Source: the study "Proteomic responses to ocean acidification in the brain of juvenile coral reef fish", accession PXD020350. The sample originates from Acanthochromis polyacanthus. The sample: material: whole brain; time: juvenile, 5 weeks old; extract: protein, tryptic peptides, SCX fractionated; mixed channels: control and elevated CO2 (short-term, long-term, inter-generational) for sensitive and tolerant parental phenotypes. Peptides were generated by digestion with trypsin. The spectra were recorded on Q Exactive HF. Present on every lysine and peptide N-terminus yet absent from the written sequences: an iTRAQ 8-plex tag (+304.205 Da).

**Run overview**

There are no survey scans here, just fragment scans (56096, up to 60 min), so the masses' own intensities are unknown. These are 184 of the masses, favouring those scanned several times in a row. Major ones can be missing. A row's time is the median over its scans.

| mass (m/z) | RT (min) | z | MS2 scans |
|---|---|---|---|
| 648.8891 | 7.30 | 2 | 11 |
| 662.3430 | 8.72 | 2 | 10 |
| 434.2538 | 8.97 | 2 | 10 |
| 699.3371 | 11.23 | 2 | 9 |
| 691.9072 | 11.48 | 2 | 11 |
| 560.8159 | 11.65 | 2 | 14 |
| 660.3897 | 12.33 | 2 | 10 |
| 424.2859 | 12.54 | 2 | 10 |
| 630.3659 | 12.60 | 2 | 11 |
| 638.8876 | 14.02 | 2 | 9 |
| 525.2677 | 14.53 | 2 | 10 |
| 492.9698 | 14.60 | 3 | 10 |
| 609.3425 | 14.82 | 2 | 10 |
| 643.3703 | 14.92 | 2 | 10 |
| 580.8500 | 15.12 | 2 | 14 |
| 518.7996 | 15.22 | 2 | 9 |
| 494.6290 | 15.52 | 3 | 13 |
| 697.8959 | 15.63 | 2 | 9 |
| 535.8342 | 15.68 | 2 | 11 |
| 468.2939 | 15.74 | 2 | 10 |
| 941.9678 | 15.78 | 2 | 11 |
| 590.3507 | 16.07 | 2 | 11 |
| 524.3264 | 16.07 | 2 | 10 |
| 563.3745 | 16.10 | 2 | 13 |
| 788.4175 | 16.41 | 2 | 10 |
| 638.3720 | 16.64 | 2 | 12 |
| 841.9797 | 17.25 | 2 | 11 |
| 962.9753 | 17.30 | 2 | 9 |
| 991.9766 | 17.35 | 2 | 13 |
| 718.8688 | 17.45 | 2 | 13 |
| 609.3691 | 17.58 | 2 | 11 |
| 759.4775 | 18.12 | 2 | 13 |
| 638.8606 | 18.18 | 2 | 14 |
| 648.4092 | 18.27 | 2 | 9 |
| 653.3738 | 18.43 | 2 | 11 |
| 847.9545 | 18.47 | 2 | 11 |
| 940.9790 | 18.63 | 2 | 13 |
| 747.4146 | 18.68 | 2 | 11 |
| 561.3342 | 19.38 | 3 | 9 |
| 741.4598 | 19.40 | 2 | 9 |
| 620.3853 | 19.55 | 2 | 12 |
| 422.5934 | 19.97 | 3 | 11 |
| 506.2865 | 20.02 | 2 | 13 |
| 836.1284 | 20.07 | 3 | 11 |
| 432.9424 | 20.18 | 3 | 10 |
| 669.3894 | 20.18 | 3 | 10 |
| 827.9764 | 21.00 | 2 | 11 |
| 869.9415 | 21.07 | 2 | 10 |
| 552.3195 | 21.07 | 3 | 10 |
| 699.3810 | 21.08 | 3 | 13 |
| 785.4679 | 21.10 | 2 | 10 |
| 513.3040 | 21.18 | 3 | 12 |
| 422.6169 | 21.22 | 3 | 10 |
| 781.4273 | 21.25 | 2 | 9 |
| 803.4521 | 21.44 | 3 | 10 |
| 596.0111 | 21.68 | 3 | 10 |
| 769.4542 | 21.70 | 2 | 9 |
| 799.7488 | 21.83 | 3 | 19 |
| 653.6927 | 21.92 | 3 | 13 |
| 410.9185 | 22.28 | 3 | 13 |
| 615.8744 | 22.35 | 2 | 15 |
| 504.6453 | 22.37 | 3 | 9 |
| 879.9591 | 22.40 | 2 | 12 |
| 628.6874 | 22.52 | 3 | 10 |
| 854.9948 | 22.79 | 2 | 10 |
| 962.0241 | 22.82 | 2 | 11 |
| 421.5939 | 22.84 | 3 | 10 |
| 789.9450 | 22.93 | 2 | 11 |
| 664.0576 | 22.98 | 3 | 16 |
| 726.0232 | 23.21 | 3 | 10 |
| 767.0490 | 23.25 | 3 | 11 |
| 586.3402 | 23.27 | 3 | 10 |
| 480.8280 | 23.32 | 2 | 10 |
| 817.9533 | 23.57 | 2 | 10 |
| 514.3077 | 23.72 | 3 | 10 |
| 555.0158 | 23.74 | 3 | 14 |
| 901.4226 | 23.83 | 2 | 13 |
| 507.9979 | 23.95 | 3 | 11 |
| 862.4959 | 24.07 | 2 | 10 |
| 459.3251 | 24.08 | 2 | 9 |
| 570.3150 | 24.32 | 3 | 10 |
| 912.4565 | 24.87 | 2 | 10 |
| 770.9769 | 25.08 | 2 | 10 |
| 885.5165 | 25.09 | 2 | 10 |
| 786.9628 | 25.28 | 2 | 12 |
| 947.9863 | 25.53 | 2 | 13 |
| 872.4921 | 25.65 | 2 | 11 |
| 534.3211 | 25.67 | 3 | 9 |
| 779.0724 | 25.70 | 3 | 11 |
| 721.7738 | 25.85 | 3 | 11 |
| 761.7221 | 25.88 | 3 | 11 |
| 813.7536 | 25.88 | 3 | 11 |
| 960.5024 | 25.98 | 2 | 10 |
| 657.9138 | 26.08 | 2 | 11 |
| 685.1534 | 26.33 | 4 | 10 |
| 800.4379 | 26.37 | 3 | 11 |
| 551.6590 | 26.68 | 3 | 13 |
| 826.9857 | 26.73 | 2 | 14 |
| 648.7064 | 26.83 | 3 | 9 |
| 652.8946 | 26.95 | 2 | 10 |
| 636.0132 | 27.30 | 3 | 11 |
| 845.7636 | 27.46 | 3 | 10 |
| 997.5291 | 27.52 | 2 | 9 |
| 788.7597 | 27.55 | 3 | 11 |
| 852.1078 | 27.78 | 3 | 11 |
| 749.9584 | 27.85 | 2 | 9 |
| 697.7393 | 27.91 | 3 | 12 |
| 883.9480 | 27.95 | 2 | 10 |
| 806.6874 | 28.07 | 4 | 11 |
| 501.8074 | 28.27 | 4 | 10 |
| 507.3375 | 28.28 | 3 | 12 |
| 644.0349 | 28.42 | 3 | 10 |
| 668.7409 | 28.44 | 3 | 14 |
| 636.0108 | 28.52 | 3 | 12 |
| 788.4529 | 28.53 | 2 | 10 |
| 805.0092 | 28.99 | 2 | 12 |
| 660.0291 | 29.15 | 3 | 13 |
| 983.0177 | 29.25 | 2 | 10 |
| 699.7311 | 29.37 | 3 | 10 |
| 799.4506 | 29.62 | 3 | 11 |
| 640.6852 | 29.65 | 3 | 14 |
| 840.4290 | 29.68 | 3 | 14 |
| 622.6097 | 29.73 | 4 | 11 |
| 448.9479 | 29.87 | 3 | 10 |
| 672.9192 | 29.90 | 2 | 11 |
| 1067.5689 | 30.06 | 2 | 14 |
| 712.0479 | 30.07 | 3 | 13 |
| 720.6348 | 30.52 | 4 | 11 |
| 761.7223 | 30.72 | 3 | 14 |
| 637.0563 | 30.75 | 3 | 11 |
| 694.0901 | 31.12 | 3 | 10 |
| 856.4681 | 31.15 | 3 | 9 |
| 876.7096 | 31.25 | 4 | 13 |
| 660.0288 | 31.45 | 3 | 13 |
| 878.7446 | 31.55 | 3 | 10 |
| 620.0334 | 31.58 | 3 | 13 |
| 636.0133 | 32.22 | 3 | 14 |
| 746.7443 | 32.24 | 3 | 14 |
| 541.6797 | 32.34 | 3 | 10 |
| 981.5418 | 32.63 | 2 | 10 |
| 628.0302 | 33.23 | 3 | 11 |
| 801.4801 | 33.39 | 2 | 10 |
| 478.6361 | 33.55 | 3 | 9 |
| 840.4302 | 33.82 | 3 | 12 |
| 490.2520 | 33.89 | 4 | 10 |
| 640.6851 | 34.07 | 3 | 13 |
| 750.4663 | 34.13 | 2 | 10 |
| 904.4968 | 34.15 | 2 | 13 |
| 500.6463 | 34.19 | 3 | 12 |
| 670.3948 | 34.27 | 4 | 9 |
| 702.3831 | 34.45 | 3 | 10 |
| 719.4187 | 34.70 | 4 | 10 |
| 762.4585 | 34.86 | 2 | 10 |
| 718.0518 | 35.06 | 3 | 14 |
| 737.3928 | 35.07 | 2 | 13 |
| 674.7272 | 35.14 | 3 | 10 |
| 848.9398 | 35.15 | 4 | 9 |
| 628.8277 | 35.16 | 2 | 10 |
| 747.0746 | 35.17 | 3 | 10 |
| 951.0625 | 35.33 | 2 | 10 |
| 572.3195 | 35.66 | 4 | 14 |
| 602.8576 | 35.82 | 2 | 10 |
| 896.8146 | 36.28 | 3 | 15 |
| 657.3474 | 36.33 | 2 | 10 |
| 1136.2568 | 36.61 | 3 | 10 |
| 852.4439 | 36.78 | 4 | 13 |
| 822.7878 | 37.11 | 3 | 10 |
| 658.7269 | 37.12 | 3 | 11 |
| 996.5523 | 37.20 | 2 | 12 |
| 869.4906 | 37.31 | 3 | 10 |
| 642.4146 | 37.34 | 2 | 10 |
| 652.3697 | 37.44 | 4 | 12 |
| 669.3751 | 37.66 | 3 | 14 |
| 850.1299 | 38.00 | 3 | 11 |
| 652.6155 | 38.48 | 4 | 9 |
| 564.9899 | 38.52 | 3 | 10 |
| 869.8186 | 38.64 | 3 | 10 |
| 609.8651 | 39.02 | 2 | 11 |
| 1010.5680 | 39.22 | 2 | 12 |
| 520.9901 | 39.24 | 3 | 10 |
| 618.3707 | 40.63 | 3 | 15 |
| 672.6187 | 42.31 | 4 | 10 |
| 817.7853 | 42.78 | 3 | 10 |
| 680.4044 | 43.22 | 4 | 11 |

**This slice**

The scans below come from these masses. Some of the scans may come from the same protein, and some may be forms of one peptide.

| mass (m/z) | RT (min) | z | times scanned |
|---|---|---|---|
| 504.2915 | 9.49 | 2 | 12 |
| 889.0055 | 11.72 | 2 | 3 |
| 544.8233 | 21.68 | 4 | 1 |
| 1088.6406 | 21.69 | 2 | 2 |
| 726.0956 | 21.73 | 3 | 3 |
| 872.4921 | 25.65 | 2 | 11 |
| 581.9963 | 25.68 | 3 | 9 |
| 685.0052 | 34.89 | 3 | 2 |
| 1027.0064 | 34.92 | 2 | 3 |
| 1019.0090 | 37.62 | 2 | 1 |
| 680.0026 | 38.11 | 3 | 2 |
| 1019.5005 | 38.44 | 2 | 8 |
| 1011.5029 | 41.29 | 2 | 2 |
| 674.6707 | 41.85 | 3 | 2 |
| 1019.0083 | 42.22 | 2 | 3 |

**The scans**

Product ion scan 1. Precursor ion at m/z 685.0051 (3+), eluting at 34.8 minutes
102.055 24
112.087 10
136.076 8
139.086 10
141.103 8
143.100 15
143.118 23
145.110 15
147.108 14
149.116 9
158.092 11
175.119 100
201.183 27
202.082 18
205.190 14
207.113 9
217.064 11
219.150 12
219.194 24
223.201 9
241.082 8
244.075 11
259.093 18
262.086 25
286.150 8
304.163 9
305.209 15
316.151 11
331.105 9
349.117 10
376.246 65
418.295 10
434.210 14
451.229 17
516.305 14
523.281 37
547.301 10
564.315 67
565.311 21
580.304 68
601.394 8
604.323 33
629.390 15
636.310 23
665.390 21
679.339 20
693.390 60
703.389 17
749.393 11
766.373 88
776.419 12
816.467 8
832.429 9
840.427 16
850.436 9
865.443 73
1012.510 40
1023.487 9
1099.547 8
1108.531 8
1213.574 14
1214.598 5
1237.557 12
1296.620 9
Top candidate: AM(ox)GIM(ox)NSFVSDIFER
ID confidence: very high, 99%
Protein: Histone H2A (A0A3Q1GW79)
Identified fragments:
ion	m/z
immonium E	102.055
immonium R-NH3	112.087
y1-NH3	158.092
y1	175.119
internal NS	202.082
internal M(ox)N	262.086
y2-H2O	286.150
y2	304.163
internal SDI	316.151
internal M(ox)NS-H2O	331.105
internal M(ox)NS	349.117
b1	376.246
y3	451.229
b3-CH4SO	516.305
b2	523.281
y4	564.315
b3	580.304
b4-CH4SO	629.390
y5	679.339
b4	693.390
y6	766.373
b5	840.427
y7	865.443
y8	1012.510
b7-H2O	1023.487
y9	1099.547
y10	1213.574
y11-CH4SO	1296.620

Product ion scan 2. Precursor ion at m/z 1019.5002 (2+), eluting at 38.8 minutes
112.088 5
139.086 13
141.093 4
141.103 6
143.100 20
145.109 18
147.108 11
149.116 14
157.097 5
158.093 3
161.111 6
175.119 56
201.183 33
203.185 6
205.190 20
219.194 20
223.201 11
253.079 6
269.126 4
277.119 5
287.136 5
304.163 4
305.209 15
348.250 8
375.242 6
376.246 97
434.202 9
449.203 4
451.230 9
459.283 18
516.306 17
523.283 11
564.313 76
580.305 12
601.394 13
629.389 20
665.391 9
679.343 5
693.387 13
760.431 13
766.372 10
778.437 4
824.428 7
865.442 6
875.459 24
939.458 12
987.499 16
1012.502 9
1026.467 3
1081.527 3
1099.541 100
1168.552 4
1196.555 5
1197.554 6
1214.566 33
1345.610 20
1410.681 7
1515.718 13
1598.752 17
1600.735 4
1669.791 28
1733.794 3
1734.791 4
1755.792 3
Against scan 1, the neutral mass is about 15.01 Da lighter. Shared peaks include scan 1's y2, y3, y4, y5, y6, y7, y8 and y9.
Top candidate: AM(ox)GIMN(deam)SFVSDIFER
ID confidence: very high, 99%
Protein: Histone H2A (A0A3Q1GW79)
Identified fragments:
ion	m/z
immonium R-NH3	112.088
y1-NH3	158.093
y1	175.119
internal FE	277.119
y2-NH3	287.136
y2	304.163
a1	348.250
b1	376.246
y3-NH3	434.202
internal N(deam)SFV	449.203
y3	451.230
b2-CH4SO	459.283
b3-CH4SO	516.306
b2	523.283
y4	564.313
b3	580.305
b4-CH4SO	629.389
a4	665.391
y5	679.343
b4	693.387
b5-CH4SO	760.431
y6	766.372
b5	824.428
y7	865.442
b6-CH4SO	875.459
b6	939.458
prec-CH4SO++	987.499
y8	1012.502
y9-H2O	1081.527
y9	1099.541
y10-H2O	1196.555
y10-NH3	1197.554
y10	1214.566
y11	1345.610
b11-CH4SO	1410.681
y13	1515.718
y14-CH4SO	1598.752

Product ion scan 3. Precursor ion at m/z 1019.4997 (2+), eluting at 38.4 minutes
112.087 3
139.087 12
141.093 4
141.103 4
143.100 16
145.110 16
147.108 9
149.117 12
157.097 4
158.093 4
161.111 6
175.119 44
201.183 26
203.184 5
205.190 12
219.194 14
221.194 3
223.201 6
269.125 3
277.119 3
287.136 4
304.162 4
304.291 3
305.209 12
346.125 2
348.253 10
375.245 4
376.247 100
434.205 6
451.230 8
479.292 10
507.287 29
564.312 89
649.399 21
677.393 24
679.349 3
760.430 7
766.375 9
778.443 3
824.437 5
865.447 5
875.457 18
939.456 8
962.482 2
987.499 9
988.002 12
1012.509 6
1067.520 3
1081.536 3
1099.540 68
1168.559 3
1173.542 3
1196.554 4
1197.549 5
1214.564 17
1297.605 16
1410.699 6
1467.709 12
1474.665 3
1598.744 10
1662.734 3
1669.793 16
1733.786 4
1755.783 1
Same precursor as scan 2 and at about the same time. A modification may sit on another residue here, which would move the fragments between the two sites. Recurring here: scan 2's y2, y3, y5, y6, y7, y8, y9 and y10.
Top candidate: AMGIM(ox)N(deam)SFVSDIFER
ID confidence: very high, 99%
Protein: Histone H2A (A0A3Q1GW79)
Identified fragments:
ion	m/z
immonium R-NH3	112.087
y1-NH3	158.093
y1	175.119
internal FE	277.119
y2-NH3	287.136
y2	304.162
a1	348.253
b1	376.247
y3-NH3	434.205
y3	451.230
a2	479.292
b2	507.287
b3	564.312
a4	649.399
b4	677.393
y5	679.349
b5-CH4SO	760.430
y6	766.375
b5	824.437
y7	865.447
b6-CH4SO	875.457
b6	939.456
prec-CH4SO++	987.499
prec-CH4SO++ isotope	988.002
y8	1012.509
y9-H2O	1081.536
y9	1099.540
b8	1173.542
y10-H2O	1196.554
y10-NH3	1197.549
y10	1214.564
y11-CH4SO	1297.605
y13-CH4SO	1467.709
b11	1474.665
y14-CH4SO	1598.744
y14	1662.734

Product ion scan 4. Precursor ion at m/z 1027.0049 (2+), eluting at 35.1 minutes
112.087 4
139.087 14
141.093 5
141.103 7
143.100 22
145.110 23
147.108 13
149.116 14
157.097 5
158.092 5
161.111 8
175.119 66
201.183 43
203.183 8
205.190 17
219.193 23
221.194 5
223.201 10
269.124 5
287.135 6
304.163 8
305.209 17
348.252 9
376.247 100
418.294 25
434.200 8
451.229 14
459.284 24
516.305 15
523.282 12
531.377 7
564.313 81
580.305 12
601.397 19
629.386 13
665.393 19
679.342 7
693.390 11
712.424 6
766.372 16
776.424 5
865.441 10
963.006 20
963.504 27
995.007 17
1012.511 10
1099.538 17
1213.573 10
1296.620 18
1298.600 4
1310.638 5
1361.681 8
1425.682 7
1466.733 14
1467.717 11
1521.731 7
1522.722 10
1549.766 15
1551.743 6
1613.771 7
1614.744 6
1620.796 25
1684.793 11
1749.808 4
Same neutral mass as scan 1, in a different charge state and at about the same time. Recurring here: scan 1's y3, y4, y5, y6, y7, y8, y9 and y10.
Top candidate: AM(ox)GIM(ox)NSFVSDIFER
ID confidence: very high, 99%
Protein: Histone H2A (A0A3Q1GW79)
Identified fragments:
ion	m/z
immonium R-NH3	112.087
y1-NH3	158.092
y1	175.119
y2-NH3	287.135
y2	304.163
a1	348.252
b1	376.247
y3-NH3	434.200
y3	451.229
b2-CH4SO	459.284
b3-CH4SO	516.305
b2	523.282
y4	564.313
b3	580.305
a4	665.393
y5	679.342
b4	693.390
y6	766.372
b5-CH4SO	776.424
y7	865.441
prec-CH4SO++	995.007
y8	1012.511
y9	1099.538
y10	1213.573
y11-CH4SO	1296.620
y13-CH4SO	1466.733
y14-CH4SO	1613.771

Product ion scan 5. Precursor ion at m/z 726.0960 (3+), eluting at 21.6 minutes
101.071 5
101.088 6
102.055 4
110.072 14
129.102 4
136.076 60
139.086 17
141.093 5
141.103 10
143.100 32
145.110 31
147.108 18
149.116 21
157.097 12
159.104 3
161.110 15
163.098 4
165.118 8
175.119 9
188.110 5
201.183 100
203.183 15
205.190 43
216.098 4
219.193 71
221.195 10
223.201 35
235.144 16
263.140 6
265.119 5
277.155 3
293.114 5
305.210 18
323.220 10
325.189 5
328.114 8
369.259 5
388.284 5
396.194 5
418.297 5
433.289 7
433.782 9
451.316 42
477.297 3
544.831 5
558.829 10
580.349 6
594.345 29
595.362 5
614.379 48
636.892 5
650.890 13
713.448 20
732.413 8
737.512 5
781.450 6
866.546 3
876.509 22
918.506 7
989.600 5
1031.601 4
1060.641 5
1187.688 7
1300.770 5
Top candidate: KESYAIYVYK
ID confidence: very high, 99%
Protein: Histone H2A (A0A3Q1GW79)
Identified fragments:
ion	m/z
immonium E	102.055
immonium Y	136.076
tag ion	305.210
b1++	369.259
b2++	433.782
y1	451.316
b3++	477.297
b4++	558.829
b5++	594.345
y2	614.379
b6++	650.890
y3	713.448
b7++	732.413
b1	737.512
b2	866.546
y4	876.509
y5	989.600
y6	1060.641
b5	1187.688
b6	1300.770

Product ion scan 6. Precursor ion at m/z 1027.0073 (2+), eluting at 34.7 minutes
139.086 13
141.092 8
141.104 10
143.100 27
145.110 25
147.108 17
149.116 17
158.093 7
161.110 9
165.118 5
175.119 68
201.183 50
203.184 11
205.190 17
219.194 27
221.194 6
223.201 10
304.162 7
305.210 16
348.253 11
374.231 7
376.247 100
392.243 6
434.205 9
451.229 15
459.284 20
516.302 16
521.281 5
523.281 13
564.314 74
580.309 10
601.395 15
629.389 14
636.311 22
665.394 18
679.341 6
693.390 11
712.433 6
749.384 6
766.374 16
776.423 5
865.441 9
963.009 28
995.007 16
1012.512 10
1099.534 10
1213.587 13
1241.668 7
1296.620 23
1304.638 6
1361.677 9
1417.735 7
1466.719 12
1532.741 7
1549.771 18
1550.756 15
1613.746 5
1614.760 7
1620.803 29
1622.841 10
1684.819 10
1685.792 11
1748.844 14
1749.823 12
Same precursor as scan 4 and at about the same time. Shared peaks include that scan's y3, y4, y5, y6, y7, y8, y9 and y10.
Top candidate: AM(ox)GIM(ox)NSFVSDIFER
ID confidence: very high, 99%
Protein: Histone H2A (A0A3Q1GW79)
Identified fragments:
ion	m/z
y1-NH3	158.093
y1	175.119
y2	304.162
tag ion	305.210
a1	348.253
b1	376.247
y3-NH3	434.205
y3	451.229
b2-CH4SO	459.284
b2	523.281
y4	564.314
b3	580.309
b4-CH4SO	629.389
a4	665.394
y5	679.341
b4	693.390
y6	766.374
b5-CH4SO	776.423
y7	865.441
prec-CH4SO++	995.007
y8	1012.512
y9	1099.534
y10	1213.587
y11-CH4SO	1296.620
y13-CH4SO	1466.719

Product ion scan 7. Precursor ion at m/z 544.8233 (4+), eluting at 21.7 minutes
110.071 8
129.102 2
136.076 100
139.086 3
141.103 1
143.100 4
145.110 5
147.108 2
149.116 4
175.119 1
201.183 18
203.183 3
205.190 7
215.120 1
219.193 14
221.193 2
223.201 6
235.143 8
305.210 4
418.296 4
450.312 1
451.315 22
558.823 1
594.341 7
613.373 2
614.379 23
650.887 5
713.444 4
The same neutral mass as scan 5, in a different charge state and at about the same time. Recurring here: scan 5's b4++, b5++, b6++, y1, y2 and y3.
Top candidate: KESYAIYVYK
ID confidence: very high, 99%
Protein: Histone H2A (A0A3Q1GW79)
Identified fragments:
ion	m/z
immonium Y	136.076
tag ion	305.210
y1	451.315
b4++	558.823
b5++	594.341
y2	614.379
b6++	650.887
y3	713.444

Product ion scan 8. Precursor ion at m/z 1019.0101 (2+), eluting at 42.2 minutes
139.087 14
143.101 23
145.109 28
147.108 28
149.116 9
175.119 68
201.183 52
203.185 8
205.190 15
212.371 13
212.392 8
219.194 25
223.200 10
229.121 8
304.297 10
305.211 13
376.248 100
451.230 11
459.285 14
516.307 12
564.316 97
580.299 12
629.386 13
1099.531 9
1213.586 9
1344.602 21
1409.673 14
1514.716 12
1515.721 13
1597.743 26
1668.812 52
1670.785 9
Relative to scan 1, the neutral mass is about 15.99 Da lighter. The peaks in common include that scan's b1, b3, y1, y3, y4, y9 and y10.
Top candidate: AM(ox)GIMNSFVSDIFER
ID confidence: very high, 99%
Protein: Histone H2A (A0A3Q1GW79)
Identified fragments:
ion	m/z
y1	175.119
tag ion	305.211
b1	376.248
y3	451.230
b2-CH4SO	459.285
b3-CH4SO	516.307
y4	564.316
b3	580.299
b4-CH4SO	629.386
y9	1099.531
y10	1213.586
y11	1344.602
y13	1514.716
y13 isotope	1515.721

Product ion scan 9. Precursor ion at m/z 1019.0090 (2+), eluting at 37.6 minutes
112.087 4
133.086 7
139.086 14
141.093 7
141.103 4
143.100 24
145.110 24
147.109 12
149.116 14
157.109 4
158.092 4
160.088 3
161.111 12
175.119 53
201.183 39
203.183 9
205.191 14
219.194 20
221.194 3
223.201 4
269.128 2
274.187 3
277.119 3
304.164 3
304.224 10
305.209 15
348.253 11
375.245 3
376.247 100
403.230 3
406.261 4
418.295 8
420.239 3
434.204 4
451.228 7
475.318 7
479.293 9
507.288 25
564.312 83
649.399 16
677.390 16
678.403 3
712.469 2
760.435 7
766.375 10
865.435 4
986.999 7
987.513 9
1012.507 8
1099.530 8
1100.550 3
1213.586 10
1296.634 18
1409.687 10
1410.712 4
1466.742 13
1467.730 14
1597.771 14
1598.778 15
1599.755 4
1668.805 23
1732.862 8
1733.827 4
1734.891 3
Same precursor as scan 8, but 5 min earlier. A modification may sit on another residue here, which would move the fragments between the two sites. Shared peaks include scan 8's b1, y1, y3, y9 and y10.
Top candidate: AMGIM(ox)NSFVSDIFER
ID confidence: very high, 99%
Protein: Histone H2A (A0A3Q1GW79)
Identified fragments:
ion	m/z
immonium R-NH3	112.087
y1-H2O	157.109
y1-NH3	158.092
y1	175.119
internal FE	277.119
y2	304.164
a1	348.253
b1	376.247
y3-NH3	434.204
y3	451.228
a2	479.293
b2	507.288
b3	564.312
a4	649.399
b4	677.390
b5-CH4SO	760.435
y6	766.375
y7	865.435
prec-CH4SO++	986.999
y8	1012.507
y9	1099.530
y10	1213.586
y14-CH4SO	1597.771
y14-CH4SO isotope	1598.778
b13	1733.827

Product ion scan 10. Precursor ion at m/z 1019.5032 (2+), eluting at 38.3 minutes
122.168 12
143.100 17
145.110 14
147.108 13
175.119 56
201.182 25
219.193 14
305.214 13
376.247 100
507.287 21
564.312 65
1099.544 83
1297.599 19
Same precursor as scan 2 and at about the same time. A modification may sit on another residue here, which would move the fragments between the two sites. The peaks in common include scan 2's b1, y1 and y9.
Top candidate: AMGIM(ox)N(deam)SFVSDIFER
ID confidence: moderate, 70%
Protein: Histone H2A (A0A3Q1GW79), if the peptide is right
Identified fragments:
ion	m/z
y1	175.119
tag ion	305.214
b1	376.247
b2	507.287
b3	564.312
y9	1099.544
y11-CH4SO	1297.599

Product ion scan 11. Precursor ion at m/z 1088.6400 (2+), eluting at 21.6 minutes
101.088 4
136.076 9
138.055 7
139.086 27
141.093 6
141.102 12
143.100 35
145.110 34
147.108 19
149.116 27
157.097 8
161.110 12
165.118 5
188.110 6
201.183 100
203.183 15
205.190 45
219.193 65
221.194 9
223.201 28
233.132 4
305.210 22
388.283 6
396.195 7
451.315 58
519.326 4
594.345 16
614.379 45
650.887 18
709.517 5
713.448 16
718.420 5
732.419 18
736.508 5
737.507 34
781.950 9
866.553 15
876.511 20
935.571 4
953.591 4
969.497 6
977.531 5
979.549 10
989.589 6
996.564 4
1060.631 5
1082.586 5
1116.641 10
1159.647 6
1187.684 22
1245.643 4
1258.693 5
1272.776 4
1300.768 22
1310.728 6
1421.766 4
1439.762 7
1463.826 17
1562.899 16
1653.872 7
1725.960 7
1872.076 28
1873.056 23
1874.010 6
The same neutral mass as scan 5, at another charge and at about the same time. Shared peaks include that scan's b6++, b7++, y1, y2, y3, y4, y5 and y6.
Top candidate: KESYAIYVYK
ID confidence: very high, 99%
Protein: Histone H2A (A0A3Q1GW79)
Identified fragments:
ion	m/z
immonium Y	136.076
tag ion	305.210
y1	451.315
b5++	594.345
y2	614.379
b6++	650.887
a1	709.517
y3	713.448
b7++	732.419
b1	737.507
b8++	781.950
b2	866.553
y4	876.511
b3-H2O	935.571
b3	953.591
y5	989.589
y6	1060.631
b4	1116.641
b5	1187.684
a6	1272.776
b6	1300.768
y8	1310.728
y9-H2O	1421.766
y9	1439.762
b7	1463.826
b8	1562.899
b9	1725.960

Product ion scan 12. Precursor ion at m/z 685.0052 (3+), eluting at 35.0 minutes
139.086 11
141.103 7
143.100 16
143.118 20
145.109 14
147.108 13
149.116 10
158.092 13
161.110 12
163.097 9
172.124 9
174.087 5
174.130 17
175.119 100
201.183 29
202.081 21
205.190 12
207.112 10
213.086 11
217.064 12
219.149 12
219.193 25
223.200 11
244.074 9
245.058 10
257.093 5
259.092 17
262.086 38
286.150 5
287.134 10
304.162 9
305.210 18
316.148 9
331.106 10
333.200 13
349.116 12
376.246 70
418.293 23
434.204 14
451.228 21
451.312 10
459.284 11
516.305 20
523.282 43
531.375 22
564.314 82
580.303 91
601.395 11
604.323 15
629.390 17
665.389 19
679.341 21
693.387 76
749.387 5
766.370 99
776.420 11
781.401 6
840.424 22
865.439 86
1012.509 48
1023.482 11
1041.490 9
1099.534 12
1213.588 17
Same precursor as scan 1 and at about the same time. Recurring here: that scan's y3, y4, y5, y6, y7, y8, y9 and y10.
Top candidate: AM(ox)GIM(ox)NSFVSDIFER
ID confidence: very high, 99%
Protein: Histone H2A (A0A3Q1GW79)
Identified fragments:
ion	m/z
y1-NH3	158.092
internal NS-CO	174.087
y1	175.119
internal NS	202.081
internal M(ox)N	262.086
y2-H2O	286.150
y2-NH3	287.134
y2	304.162
tag ion	305.210
internal SDI	316.148
internal M(ox)NS-H2O	331.106
internal M(ox)NS	349.116
b1	376.246
y3-NH3	434.204
y3	451.228
b2-CH4SO	459.284
b3-CH4SO	516.305
b2	523.282
y4	564.314
b3	580.303
b4-CH4SO	629.390
a4	665.389
y5	679.341
b4	693.387
y6	766.370
b5-CH4SO	776.420
b5	840.424
y7	865.439
y8	1012.509
b7-H2O	1023.482
b7	1041.490
y9	1099.534
y10	1213.588

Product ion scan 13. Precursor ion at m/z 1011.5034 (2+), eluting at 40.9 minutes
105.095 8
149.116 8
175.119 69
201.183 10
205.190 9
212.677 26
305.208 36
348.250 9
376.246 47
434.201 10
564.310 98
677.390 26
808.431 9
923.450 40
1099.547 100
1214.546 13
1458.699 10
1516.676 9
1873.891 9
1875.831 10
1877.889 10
Against scan 3, the neutral mass is about 15.99 Da lighter. Shared peaks include scan 3's b1, b3, b4, y1, y9 and y10. Shifted by that mass: that scan's b5 to 808.431, b6 to 923.450, b11 to 1458.699.
Top candidate: AMGIMN(deam)SFVSDIFER
ID confidence: very high, 99%
Protein: Histone H2A (A0A3Q1GW79)
Identified fragments:
ion	m/z
y1	175.119
tag ion	305.208
a1	348.250
b1	376.246
y3-NH3	434.201
b3	564.310
b4	677.390
b5	808.431
b6	923.450
y9	1099.547
y10	1214.546
b11	1458.699

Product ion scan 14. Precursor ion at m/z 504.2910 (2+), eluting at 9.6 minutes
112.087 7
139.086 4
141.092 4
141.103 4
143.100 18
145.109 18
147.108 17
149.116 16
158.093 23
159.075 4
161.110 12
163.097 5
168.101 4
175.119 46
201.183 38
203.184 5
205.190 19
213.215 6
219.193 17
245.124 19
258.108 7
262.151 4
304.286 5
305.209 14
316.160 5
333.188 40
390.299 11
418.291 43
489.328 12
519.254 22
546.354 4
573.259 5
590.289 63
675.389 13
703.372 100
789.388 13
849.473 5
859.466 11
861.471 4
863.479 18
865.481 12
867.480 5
Top candidate: IAGEASR
ID confidence: high, 90%
Competing matches: LAGEASR, very low, 5%
The sequence fits with Ile and with Leu.
Protein: Histone H2A (A0A3Q1GW79)
Identified fragments for the first candidate:
ion	m/z
immonium R-NH3	112.087
y1-NH3	158.093
internal AS	159.075
y1	175.119
y2-NH3	245.124
internal AGE	258.108
y2	262.151
y3-NH3	316.160
y3	333.188
a1	390.299
b1	418.291
b2	489.328
y5	519.254
b3	546.354
y6-NH3	573.259
y6	590.289
b4	675.389

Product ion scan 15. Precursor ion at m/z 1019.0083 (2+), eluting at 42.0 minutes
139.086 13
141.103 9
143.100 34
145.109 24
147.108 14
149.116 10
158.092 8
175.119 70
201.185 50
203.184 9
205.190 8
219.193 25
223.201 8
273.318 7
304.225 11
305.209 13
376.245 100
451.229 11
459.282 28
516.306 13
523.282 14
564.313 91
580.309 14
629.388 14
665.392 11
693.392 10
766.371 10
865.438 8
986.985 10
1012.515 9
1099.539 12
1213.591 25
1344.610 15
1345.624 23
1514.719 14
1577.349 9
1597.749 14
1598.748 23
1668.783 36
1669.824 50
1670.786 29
The same precursor as scan 9, but 4 min later. A modification may sit on another residue here, which would move the fragments between the two sites. The peaks in common include that scan's b1, y1, y3, y6, y7, y8, y9 and y10.
Top candidate: AM(ox)GIMNSFVSDIFER
ID confidence: very high, 99%
Protein: Histone H2A (A0A3Q1GW79)
Identified fragments:
ion	m/z
y1-NH3	158.092
y1	175.119
b1	376.245
y3	451.229
b2-CH4SO	459.282
b3-CH4SO	516.306
b2	523.282
y4	564.313
b3	580.309
b4-CH4SO	629.388
a4	665.392
b4	693.392
y6	766.371
y7	865.438
y8	1012.515
y9	1099.539
y10	1213.591
y11	1344.610
y11 isotope	1345.624
y13	1514.719

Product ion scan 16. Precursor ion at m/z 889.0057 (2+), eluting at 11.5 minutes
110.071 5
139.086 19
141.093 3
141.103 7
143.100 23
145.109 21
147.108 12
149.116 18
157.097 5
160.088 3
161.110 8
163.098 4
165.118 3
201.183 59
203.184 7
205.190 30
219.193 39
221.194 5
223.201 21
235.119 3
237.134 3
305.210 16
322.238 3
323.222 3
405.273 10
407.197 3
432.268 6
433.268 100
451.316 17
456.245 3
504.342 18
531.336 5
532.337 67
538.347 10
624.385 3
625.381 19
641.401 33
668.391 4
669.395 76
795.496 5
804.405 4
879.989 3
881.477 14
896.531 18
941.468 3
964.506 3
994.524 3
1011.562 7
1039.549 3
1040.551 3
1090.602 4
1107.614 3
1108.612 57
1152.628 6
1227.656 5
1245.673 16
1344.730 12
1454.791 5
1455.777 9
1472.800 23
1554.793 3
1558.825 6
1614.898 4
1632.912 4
Top candidate: QVHPDTGISSK
ID confidence: very high, 99%
Protein: Histone H2A (A0A3Q1GW79)
Identified fragments:
ion	m/z
immonium H	110.071
internal HP	235.119
internal VH	237.134
tag ion	305.210
a1	405.273
b1	433.268
y1	451.316
a2	504.342
b2	532.337
y2	538.347
y3	625.381
a3	641.401
b3	669.395
y5	795.496
prec-H2O++	879.989
b5	881.477
y6	896.531
b6-H2O	964.506
y7-NH3	994.524
y7	1011.562
b7	1039.549
b7 isotope	1040.551
y8-H2O	1090.602
y8	1108.612
b8	1152.628
y9-H2O	1227.656
y9	1245.673
y10	1344.730

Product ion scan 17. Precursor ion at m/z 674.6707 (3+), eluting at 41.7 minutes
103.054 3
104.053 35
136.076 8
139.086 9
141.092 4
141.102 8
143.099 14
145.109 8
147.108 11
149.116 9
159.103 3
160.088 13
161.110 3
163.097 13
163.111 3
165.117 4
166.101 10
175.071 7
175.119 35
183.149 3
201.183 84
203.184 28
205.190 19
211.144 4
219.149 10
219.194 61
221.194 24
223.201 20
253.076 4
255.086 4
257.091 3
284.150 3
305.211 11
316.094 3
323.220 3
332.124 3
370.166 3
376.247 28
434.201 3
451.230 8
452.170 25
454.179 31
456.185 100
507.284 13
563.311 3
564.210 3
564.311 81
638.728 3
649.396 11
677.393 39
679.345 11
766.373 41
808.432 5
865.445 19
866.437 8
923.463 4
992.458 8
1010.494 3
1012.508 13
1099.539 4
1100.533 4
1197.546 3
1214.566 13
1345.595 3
Same neutral mass as scan 13, in a different charge state. Shared peaks include that scan's b1, b3, b4, b5, b6, y1, y9 and y10.
Top candidate: AMGIMN(deam)SFVSDIFER
ID confidence: very high, 99%
Protein: Histone H2A (A0A3Q1GW79)
Identified fragments:
ion	m/z
immonium M	104.053
y1	175.119
tag ion	305.211
b1	376.247
y3-NH3	434.201
y3	451.230
b2	507.284
b3	564.311
a4	649.396
b4	677.393
y5	679.345
y6	766.373
b5	808.432
y7	865.445
b6	923.463
b7	1010.494
y8	1012.508
y9	1099.539
y9 isotope	1100.533
y10-NH3	1197.546
y10	1214.566
y11	1345.595

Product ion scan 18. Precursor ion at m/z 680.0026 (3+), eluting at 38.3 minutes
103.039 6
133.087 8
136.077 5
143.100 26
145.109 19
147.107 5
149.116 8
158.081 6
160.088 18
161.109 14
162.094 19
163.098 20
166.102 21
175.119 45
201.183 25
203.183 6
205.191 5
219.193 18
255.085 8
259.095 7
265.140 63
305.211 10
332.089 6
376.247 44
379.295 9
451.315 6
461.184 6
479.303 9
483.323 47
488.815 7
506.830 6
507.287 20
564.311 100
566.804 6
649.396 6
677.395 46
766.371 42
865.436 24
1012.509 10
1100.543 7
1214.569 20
Top candidate: AMGIM(ox)N(deam)SFVSDIFER
ID confidence: very low, 30%
Protein: Histone H2A (A0A3Q1GW79), if the peptide is right
Identified fragments:
ion	m/z
y1	175.119
tag ion	305.211
b1	376.247
b2	507.287
b3	564.311
a4	649.396
b4	677.395
y6	766.371
y7	865.436
y8	1012.509
y10	1214.569

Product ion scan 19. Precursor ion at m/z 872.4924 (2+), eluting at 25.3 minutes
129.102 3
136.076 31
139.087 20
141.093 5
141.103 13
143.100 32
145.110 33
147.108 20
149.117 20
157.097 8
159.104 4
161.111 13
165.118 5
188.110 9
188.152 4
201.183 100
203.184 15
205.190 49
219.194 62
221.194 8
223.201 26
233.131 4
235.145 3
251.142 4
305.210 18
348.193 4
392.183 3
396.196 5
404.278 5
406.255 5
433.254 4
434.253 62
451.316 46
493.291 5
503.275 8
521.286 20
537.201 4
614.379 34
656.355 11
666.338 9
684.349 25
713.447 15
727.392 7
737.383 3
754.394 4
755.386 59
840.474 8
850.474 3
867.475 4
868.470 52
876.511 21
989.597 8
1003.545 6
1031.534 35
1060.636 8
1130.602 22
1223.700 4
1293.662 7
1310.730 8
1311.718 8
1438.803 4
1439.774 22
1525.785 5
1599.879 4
Relative to scan 7, this peptide measures about 432.29 Da lighter. The peaks in common include scan 7's y1, y2 and y3.
Top candidate: ESYAIYVYK
ID confidence: very high, 99%
Protein: Histone H2A (A0A3Q1GW79)
Identified fragments:
ion	m/z
immonium Y	136.076
tag ion	305.210
internal YAI	348.193
a1	406.255
b1	434.253
y1	451.316
a2	493.291
b2-H2O	503.275
b2	521.286
y2	614.379
a3	656.355
b3-H2O	666.338
b3	684.349
y3	713.447
a4	727.392
b4-H2O	737.383
b4	755.386
a5	840.474
b5	868.470
y4	876.511
y5	989.597
b6	1031.534
y6	1060.636
b7	1130.602
y7	1223.700
b8	1293.662
y8	1310.730

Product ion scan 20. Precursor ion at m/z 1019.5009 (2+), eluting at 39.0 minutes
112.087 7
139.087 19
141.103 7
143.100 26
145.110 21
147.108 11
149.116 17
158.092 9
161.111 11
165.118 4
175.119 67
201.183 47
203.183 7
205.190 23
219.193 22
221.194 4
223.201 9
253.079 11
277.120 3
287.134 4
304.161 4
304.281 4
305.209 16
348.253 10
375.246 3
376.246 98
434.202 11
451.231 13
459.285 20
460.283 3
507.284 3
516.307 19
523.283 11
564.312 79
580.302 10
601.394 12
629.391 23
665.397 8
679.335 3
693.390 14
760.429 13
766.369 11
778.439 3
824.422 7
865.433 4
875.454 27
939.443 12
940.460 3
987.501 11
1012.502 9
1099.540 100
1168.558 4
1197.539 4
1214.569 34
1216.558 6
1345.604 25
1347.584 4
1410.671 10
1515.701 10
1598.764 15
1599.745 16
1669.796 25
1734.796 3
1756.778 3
Same precursor as scan 2 and at about the same time. Recurring here: scan 2's y5, y6, y7, y8, y9, y10, y11 and y13.
Top candidate: AM(ox)GIMN(deam)SFVSDIFER
ID confidence: very high, 99%
Protein: Histone H2A (A0A3Q1GW79)
Identified fragments:
ion	m/z
immonium R-NH3	112.087
y1-NH3	158.092
y1	175.119
y2-NH3	287.134
y2	304.161
tag ion	305.209
a1	348.253
b1	376.246
y3-NH3	434.202
y3	451.231
b2-CH4SO	459.285
b3-CH4SO	516.307
b2	523.283
y4	564.312
b3	580.302
b4-CH4SO	629.391
a4	665.397
y5	679.335
b4	693.390
b5-CH4SO	760.429
y6	766.369
b5	824.422
y7	865.433
b6-CH4SO	875.454
b6	939.443
prec-CH4SO++	987.501
y8	1012.502
y9	1099.540
y10-NH3	1197.539
y10	1214.569
y11	1345.604
y13	1515.701

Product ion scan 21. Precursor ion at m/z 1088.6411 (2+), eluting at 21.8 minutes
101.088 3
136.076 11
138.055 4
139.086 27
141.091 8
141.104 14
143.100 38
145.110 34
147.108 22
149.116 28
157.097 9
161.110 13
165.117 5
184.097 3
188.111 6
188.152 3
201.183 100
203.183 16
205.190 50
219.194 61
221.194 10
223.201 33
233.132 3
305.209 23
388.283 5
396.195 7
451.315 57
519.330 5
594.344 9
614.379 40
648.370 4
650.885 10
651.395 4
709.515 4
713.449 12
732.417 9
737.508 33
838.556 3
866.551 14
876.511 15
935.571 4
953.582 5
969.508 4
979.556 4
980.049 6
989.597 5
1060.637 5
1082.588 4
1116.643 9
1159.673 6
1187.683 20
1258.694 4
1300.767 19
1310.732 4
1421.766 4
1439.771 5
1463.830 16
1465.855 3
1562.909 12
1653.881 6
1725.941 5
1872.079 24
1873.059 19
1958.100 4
Same neutral mass as scan 5, at another charge and at about the same time. Recurring here: scan 5's b6++, b7++, y1, y2, y3, y4, y5 and y6.
Top candidate: KESYAIYVYK
ID confidence: very high, 99%
Protein: Histone H2A (A0A3Q1GW79)
Identified fragments:
ion	m/z
immonium Y	136.076
tag ion	305.209
y1	451.315
b5++	594.344
y2	614.379
b6++	650.885
a1	709.515
y3	713.449
b7++	732.417
b1	737.508
a2	838.556
b2	866.551
y4	876.511
b3-H2O	935.571
b3	953.582
y5	989.597
y6	1060.637
b4	1116.643
b5	1187.683
b6	1300.767
y8	1310.732
y9-H2O	1421.766
y9	1439.771
b7	1463.830
b8	1562.909
b9	1725.941

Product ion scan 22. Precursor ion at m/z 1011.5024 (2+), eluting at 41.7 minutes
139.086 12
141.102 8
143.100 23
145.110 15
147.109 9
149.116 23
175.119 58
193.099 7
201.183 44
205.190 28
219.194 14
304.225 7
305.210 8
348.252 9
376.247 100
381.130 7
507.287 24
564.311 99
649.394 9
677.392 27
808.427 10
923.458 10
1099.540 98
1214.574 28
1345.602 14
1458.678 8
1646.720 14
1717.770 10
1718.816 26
Same neutral mass as scan 17, at another charge and at about the same time. The peaks in common include that scan's b3, b4, b5, b6, y1, y9, y10 and y11.
Top candidate: AMGIMN(deam)SFVSDIFER
ID confidence: very high, 99%
Protein: Histone H2A (A0A3Q1GW79)
Identified fragments:
ion	m/z
y1	175.119
tag ion	305.210
a1	348.252
b1	376.247
b2	507.287
b3	564.311
a4	649.394
b4	677.392
b5	808.427
b6	923.458
y9	1099.540
y10	1214.574
y11	1345.602
b11	1458.678
y14	1646.720
b13	1718.816

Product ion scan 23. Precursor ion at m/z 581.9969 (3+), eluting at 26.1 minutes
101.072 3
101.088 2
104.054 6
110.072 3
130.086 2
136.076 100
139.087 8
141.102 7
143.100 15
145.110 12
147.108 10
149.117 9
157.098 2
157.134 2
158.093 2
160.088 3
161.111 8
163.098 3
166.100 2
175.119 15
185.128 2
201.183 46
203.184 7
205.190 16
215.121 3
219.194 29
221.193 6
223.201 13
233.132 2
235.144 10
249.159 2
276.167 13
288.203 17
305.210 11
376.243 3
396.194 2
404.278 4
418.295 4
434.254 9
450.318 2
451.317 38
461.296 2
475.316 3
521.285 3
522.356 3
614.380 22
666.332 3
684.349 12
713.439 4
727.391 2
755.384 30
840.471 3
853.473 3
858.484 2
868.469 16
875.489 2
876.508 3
The same neutral mass as scan 19, in a different charge state. The peaks in common include scan 19's b1, b2, b3, b4, b5, y1, y2 and y4.
Top candidate: ESYAIYVYK
ID confidence: very high, 99%
Protein: Histone H2A (A0A3Q1GW79)
Identified fragments:
ion	m/z
immonium Y	136.076
internal AI-CO	157.134
internal AI	185.128
tag ion	305.210
b1	434.254
y1	451.317
b2	521.285
y2	614.380
b3-H2O	666.332
b3	684.349
a4	727.391
b4	755.384
a5	840.471
b5	868.469
y4	876.508

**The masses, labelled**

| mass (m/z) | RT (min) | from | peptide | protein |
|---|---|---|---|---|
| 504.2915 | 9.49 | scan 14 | IAGEASR | Histone H2A (A0A3Q1GW79) |
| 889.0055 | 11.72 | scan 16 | QVHPDTGISSK | Histone H2A (A0A3Q1GW79) |
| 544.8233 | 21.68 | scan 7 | KESYAIYVYK | Histone H2A (A0A3Q1GW79) |
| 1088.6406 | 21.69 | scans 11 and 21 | KESYAIYVYK | Histone H2A (A0A3Q1GW79) |
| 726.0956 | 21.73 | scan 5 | KESYAIYVYK | Histone H2A (A0A3Q1GW79) |
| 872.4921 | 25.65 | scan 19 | ESYAIYVYK | Histone H2A (A0A3Q1GW79) |
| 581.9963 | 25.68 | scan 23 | ESYAIYVYK | Histone H2A (A0A3Q1GW79) |
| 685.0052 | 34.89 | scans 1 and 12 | AM(ox)GIM(ox)NSFVSDIFER | Histone H2A (A0A3Q1GW79) |
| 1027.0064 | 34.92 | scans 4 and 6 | AM(ox)GIM(ox)NSFVSDIFER | Histone H2A (A0A3Q1GW79) |
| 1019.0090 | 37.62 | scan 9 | AMGIM(ox)NSFVSDIFER | Histone H2A (A0A3Q1GW79) |
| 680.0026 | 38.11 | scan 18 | AMGIM(ox)N(deam)SFVSDIFER (only a guess) | Histone H2A (A0A3Q1GW79), if the peptide is right |
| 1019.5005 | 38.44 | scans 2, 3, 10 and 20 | AM(ox)GIMN(deam)SFVSDIFER | Histone H2A (A0A3Q1GW79) |
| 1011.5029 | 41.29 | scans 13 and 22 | AMGIMN(deam)SFVSDIFER | Histone H2A (A0A3Q1GW79) |
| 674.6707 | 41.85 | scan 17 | AMGIMN(deam)SFVSDIFER | Histone H2A (A0A3Q1GW79) |
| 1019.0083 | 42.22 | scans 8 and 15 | AM(ox)GIMNSFVSDIFER | Histone H2A (A0A3Q1GW79) |

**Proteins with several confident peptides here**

- Scans 1, 2, 3, 4, 5, 6, 7, 8, 9, 11, 12, 13, 14, 15, 16, 17, 19, 20, 21, 22 and 23: 5 peptides of Histone H2A (A0A3Q1GW79). These scans cover residues 58-67 and 71-103 of its 233 residues. Scans 10 and 18 may belong here too.